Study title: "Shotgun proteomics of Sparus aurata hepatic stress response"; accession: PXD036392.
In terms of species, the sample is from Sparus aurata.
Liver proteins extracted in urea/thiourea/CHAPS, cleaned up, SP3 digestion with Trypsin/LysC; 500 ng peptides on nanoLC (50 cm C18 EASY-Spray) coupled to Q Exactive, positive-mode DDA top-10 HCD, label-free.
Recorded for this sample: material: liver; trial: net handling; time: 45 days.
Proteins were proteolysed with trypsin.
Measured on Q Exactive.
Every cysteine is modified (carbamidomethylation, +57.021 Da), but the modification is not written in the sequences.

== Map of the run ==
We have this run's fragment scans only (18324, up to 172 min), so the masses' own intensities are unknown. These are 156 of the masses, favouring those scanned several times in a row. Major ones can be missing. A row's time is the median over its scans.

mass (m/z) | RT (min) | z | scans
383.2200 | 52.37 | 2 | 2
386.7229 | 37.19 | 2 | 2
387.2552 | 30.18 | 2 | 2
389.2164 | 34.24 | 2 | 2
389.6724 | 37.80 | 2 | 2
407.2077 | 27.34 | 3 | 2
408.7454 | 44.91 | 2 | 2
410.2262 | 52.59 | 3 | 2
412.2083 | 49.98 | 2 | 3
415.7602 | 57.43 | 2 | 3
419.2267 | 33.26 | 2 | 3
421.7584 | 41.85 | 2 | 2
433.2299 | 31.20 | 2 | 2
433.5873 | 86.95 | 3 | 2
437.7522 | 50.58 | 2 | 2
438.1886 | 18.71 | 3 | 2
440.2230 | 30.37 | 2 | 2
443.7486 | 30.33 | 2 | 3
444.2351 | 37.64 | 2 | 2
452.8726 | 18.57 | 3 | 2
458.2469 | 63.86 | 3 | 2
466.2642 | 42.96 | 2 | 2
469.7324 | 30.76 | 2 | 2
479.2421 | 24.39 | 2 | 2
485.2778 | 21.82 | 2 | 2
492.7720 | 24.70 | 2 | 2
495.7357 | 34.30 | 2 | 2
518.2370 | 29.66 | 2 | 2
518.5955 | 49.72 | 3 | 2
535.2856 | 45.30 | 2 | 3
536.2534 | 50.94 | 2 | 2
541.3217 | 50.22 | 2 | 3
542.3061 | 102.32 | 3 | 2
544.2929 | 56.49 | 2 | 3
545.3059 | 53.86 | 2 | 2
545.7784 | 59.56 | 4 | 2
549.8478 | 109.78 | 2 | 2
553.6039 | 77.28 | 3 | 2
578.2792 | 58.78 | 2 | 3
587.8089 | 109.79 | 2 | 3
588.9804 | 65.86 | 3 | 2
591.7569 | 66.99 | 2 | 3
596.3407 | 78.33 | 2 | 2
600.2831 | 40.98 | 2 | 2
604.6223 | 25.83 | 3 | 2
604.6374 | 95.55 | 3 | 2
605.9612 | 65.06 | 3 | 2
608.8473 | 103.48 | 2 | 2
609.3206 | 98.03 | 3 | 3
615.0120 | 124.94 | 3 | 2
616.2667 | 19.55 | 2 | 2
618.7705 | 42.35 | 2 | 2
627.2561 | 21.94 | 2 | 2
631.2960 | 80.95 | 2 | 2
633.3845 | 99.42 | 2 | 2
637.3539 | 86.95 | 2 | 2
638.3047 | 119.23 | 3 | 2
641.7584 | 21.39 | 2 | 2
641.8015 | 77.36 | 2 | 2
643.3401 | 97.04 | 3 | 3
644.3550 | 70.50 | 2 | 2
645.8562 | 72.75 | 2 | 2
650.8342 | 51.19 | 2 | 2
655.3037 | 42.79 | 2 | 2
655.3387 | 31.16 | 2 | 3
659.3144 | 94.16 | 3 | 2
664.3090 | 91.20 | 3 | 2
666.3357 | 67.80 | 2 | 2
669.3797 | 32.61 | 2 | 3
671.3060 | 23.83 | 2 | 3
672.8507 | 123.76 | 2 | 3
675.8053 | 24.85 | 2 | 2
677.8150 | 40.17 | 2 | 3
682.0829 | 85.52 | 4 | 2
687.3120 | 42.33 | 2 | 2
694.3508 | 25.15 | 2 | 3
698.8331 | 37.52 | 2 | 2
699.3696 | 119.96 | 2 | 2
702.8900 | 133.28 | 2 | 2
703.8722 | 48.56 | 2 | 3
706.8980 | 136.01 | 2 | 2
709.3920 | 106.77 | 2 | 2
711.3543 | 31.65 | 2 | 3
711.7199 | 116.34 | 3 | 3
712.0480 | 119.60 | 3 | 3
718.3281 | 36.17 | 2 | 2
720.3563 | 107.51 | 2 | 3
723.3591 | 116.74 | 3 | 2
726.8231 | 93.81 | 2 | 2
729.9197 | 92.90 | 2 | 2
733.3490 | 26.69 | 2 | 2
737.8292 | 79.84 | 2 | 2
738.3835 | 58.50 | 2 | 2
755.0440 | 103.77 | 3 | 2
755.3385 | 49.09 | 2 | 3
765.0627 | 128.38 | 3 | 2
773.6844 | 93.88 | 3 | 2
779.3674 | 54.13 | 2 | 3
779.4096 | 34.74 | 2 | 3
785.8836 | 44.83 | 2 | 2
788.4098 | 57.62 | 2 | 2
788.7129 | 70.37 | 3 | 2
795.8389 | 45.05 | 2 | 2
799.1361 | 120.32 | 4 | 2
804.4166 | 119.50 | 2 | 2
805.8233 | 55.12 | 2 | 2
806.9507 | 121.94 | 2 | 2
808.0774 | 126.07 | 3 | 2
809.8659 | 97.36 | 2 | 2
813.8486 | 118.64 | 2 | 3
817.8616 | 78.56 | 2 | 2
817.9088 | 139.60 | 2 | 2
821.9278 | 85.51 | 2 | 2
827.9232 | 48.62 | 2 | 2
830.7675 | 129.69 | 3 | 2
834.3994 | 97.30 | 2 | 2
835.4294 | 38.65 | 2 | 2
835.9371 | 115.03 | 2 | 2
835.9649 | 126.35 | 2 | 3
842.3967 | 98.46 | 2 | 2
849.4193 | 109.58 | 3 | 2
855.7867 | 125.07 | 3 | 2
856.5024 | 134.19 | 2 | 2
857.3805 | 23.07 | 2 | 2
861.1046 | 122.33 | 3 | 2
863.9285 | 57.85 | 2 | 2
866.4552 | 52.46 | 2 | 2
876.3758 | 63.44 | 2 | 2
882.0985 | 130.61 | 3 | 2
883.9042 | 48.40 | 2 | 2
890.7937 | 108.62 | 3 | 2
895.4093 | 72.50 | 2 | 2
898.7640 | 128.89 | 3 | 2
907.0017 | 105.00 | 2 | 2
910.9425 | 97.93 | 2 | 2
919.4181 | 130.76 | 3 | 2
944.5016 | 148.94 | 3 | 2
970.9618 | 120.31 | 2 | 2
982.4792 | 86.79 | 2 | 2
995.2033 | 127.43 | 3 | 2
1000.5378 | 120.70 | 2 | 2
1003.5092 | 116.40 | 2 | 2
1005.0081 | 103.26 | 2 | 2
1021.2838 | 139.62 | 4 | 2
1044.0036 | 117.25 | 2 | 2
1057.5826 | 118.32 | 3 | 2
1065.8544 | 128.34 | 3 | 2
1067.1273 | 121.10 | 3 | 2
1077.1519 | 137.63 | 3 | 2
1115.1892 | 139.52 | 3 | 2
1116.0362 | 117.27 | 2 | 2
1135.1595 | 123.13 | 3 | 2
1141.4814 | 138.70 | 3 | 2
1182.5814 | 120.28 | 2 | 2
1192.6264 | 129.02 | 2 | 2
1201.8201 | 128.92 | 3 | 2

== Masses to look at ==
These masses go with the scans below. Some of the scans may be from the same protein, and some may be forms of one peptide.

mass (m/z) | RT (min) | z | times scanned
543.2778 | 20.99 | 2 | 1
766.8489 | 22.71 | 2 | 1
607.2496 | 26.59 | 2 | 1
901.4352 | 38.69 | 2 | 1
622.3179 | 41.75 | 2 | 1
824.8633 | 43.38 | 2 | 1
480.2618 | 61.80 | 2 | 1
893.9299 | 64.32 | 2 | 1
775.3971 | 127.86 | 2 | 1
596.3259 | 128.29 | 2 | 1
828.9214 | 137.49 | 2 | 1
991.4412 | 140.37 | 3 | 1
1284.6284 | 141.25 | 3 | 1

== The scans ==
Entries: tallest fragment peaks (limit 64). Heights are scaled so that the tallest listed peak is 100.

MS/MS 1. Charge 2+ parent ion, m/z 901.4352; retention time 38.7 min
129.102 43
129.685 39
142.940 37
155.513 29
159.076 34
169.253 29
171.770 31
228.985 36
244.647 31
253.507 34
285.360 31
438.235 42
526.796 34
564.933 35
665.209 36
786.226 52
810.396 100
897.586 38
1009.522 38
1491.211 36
Labelled peaks: 438.24 is y3 | 810.40 is y7 | 1009.52 is y9 | 159.08 is b2 | 129.10 is y1-H2O
Ranked matches:
1. SAGTFDDVAKPTSSYQK 90%
From: Cortactin (CTTN, A0A671XRS5)

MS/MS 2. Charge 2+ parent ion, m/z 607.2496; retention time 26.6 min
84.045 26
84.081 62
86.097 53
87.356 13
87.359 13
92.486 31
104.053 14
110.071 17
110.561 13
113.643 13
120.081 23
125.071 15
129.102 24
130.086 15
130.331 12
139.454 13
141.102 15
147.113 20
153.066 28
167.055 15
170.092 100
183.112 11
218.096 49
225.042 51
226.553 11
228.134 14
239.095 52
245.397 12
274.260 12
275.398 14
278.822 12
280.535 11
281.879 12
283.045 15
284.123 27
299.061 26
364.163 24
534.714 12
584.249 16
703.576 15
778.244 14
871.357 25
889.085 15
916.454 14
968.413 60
Labelled peaks: 147.11 is y1 | 364.16 is y3 | 584.25 is y5 | 871.36 is y8 | 968.41 is y9 | 129.10 is y1-H2O | 130.09 is y1-NH3 | 218.10 is a2 | 284.12 is internal-PAD | 84.08 is Imm-K-NH3 | 104.05 is Imm-M
Ranked matches:
1. NMPADTGYGCK 98%
From: AMP deaminase (AMPD2, A0A671TWI6)

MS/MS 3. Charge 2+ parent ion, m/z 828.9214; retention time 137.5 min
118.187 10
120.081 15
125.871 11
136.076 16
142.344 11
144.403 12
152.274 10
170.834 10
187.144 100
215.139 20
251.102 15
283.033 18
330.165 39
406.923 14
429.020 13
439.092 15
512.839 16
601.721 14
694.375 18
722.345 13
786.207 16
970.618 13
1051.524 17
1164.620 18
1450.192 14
Labelled peaks: 694.38 is y6 | 1051.52 is y9 | 1164.62 is y10 | 215.14 is b2 | 330.17 is b3 | 187.14 is a2 | 136.08 is Imm-Y
Ranked matches:
1. TIDYLEEVAIEYAK 90%
From: Trifunctional enzyme subunit alpha, mitochondrial (HADHA, A0A671Z208)

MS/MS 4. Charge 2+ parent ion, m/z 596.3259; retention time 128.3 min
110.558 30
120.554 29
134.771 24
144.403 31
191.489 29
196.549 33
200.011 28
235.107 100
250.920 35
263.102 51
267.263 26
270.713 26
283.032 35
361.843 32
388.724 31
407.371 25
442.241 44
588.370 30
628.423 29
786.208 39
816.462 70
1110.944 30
Labelled peaks: 588.37 is y6 | 816.46 is y8 | 263.10 is b2 | 235.11 is a2
Ranked matches:
1. DFLPMVALASK 90%
From: Dihydropyrimidine dehydrogenase [NADP(+)] (DPYD, A0A671UTQ1)

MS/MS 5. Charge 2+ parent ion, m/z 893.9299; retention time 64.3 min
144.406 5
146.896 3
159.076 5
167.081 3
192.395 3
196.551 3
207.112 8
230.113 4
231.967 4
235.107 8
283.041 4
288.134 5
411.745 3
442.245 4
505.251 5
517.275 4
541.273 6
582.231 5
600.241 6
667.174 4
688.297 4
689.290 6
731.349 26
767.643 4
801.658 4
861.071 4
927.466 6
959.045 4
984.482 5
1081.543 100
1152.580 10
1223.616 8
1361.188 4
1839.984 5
Labelled peaks: 505.25 is y4 | 731.35 is y6 | 927.47 is y8 | 984.48 is y9 | 1081.54 is y10 | 541.27 is y10++ | 1152.58 is y11 | 1223.62 is y12 | 235.11 is b2 | 288.13 is b3-H2O | 688.30 is b8-H2O | 689.29 is b8-NH3 | 207.11 is a2 | 159.08 is internal-SA | 230.11 is internal-SAA
Ranked matches:
1. SFANGSAAPGPVPEGCIR 90%
From: Glutathione S-transferase omega (GSTO1, A0A671WJM6)

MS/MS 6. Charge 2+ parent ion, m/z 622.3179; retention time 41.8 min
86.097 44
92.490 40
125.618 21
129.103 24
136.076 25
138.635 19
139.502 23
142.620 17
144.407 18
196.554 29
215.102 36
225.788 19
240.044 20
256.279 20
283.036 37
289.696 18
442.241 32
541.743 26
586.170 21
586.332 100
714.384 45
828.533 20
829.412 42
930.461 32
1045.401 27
Labelled peaks: 586.33 is y6 | 714.38 is y7 | 829.41 is y8 | 930.46 is y9 | 215.10 is b2 | 86.10 is Imm-L/I
Ranked matches:
1. VDVTDQPGLSGR 90%
From: Thioredoxin-related transmembrane protein 1 (TMX1, A0A671WCC4)

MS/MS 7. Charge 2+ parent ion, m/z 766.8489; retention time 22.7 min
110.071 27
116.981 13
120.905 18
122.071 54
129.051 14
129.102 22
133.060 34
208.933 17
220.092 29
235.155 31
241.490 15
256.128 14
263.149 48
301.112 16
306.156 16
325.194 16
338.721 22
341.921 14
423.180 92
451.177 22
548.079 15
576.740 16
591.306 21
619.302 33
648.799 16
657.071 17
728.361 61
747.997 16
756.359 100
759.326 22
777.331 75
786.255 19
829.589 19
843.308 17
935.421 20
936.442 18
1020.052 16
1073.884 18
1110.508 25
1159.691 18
Labelled peaks: 756.36 is y6 | 777.33 is b6 | 759.33 is b6-H2O | 110.07 is Imm-H
Ranked matches:
1. NCLQNFDLSEHR 60%
From: Myosin VC (MYO5C, A0A671VFM8), if the peptide is right

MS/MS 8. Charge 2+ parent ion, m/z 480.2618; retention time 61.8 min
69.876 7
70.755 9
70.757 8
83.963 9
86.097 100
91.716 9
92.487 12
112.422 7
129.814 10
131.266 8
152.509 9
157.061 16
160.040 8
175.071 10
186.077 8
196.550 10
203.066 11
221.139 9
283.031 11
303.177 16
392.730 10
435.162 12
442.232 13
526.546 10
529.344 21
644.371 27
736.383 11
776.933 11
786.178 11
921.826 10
Labelled peaks: 303.18 is y2 | 529.34 is y4 | 644.37 is y5 | 203.07 is b2 | 175.07 is a2 | 86.10 is Imm-L/I
Ranked matches:
1. SDIDILQR 99%
From: Peroxisomal sarcosine oxidase (PIPOX, A0A671X410)

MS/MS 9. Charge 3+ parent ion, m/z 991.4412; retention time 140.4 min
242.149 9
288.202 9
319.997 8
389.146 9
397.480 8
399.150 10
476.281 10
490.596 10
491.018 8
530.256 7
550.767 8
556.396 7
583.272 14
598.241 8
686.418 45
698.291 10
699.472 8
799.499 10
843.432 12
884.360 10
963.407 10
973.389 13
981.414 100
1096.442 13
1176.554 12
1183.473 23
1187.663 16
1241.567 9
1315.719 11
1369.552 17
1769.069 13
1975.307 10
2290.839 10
Labelled peaks: 583.27 is y5 | 698.29 is y6 | 884.36 is y8 | 981.41 is y9 | 1096.44 is y10 | 1183.47 is y11 | 1369.55 is y12 | 963.41 is y9-H2O | 389.15 is internal-CDL | 399.15 is internal-DPGE
Ranked matches:
1. FKEPPAFGPMCDLLWSDPGEDYGSEK 90%
From: Serine/threonine-protein phosphatase (LOC115592682, A0A671XG56)

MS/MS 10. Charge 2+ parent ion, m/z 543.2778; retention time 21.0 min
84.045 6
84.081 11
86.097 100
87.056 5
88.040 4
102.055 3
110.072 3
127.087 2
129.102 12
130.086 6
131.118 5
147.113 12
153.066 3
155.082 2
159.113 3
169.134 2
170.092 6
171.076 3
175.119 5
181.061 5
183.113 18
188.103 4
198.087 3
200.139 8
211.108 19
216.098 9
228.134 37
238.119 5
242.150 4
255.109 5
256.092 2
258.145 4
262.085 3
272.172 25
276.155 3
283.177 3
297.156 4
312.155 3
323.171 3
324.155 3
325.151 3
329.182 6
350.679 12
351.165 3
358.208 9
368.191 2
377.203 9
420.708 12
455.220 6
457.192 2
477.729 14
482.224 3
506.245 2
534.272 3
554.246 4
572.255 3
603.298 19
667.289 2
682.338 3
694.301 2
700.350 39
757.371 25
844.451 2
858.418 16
Labelled peaks: 147.11 is y1 | 276.16 is y2 | 377.20 is y3 | 506.25 is y4 | 603.30 is y5 | 700.35 is y6 | 350.68 is y6++ | 757.37 is y7 | 858.42 is y8 | 228.13 is b2 | 329.18 is b3 | 129.10 is y1-H2O | 130.09 is y1-NH3 | 258.15 is y2-H2O | 682.34 is y6-H2O | 420.71 is y8-H2O++ | 477.73 is y9-H2O++ | 211.11 is b2-NH3 | 312.16 is b3-NH3 | 368.19 is b4-H2O | 200.14 is a2 | 534.27 is prec-H2O++ | 127.09 is internal-GP-CO | 155.08 is internal-GP | 188.10 is internal-NT-CO | 198.09 is internal-NT-H2O | 216.10 is internal-NT | 324.16 is internal-PPE | 457.19 is internal-PETE | 554.25 is internal-PPETE | 84.05 is Imm-E-H2O | 84.08 is Imm-K-NH3 | 86.10 is Imm-L/I | 87.06 is Imm-N | 102.06 is Imm-E
Ranked matches:
1. LNTGPPETEK 99%
From: Tripartite motif containing 35-12 (A0A671WMY2)

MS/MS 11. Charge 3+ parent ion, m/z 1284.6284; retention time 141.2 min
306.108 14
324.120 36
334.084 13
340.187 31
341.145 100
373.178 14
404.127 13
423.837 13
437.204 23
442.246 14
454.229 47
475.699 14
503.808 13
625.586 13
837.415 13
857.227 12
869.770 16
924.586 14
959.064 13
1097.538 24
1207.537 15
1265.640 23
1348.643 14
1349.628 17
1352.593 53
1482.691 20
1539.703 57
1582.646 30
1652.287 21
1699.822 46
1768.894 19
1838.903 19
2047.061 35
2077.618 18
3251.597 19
Labelled peaks: 1097.54 is y10 | 1265.64 is y12 | 1482.69 is y14 | 1539.70 is y15 | 2047.06 is y20 | 1699.82 is y32++ | 341.15 is b3 | 454.23 is b4 | 324.12 is b3-NH3 | 437.20 is b4-NH3 | 340.19 is internal-PEL
Ranked matches:
1. NPELPPANEMPESYHVPIALIGCGPASVSCASFLAR 60%
From: Dihydropyrimidine dehydrogenase [NADP(+)] (DPYD, A0A671UTQ1), if the peptide is right

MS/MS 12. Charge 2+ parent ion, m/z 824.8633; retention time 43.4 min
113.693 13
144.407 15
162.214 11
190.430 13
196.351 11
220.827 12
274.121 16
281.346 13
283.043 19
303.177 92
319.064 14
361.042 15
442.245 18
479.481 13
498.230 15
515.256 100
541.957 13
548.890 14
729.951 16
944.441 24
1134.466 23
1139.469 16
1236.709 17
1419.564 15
Labelled peaks: 303.18 is y2 | 515.26 is y4 | 944.44 is y9 | 274.12 is b2 | 1134.47 is b10 | 498.23 is y4-NH3
Ranked matches:
1. ICYHMGSVADPDQR 90%
From: Peroxisomal sarcosine oxidase (PIPOX, A0A671X410)

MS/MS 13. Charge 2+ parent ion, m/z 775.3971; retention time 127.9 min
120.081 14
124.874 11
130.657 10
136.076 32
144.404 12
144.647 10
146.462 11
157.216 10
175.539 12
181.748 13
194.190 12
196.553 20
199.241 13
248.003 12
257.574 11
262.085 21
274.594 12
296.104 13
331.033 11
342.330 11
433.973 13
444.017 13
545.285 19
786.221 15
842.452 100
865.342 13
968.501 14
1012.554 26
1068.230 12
Labelled peaks: 545.29 is y4 | 842.45 is y7 | 1012.55 is y9 | 262.09 is b2 | 136.08 is Imm-Y
Ranked matches:
1. TCYLGLPSLPCLR 90%
From: Coatomer subunit alpha (COPA, A0A671W9R9)

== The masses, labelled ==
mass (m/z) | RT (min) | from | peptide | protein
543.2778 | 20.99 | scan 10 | LNTGPPETEK | Tripartite motif containing 35-12 (A0A671WMY2)
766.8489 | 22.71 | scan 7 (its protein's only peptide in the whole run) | NCLQNFDLSEHR (uncertain) | MYO5C, if the peptide is right (rests on one peptide)
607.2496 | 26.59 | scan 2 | NMPADTGYGCK | AMPD2
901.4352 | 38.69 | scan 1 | SAGTFDDVAKPTSSYQK | CTTN
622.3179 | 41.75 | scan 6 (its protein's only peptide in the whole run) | VDVTDQPGLSGR | TMX1 (rests on one peptide)
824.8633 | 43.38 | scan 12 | ICYHMGSVADPDQR | PIPOX
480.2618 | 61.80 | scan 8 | SDIDILQR | PIPOX
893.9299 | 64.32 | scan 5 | SFANGSAAPGPVPEGCIR | GSTO1
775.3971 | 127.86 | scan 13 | TCYLGLPSLPCLR | COPA
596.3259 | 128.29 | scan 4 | DFLPMVALASK | DPYD
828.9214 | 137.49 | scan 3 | TIDYLEEVAIEYAK | HADHA
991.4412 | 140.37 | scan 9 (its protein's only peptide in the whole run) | FKEPPAFGPMCDLLWSDPGEDYGSEK | Serine/threonine-protein phosphatase (A0A671XG56) (rests on one peptide)
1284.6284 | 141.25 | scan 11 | NPELPPANEMPESYHVPIALIGCGPASVSCASFLAR (uncertain) | DPYD, if the peptide is right

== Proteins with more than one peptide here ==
- Scans 8 and 12: 2 peptides of Peroxisomal sarcosine oxidase (PIPOX, A0A671X410). These scans cover residues 272-285 and 292-299 of its 389 residues.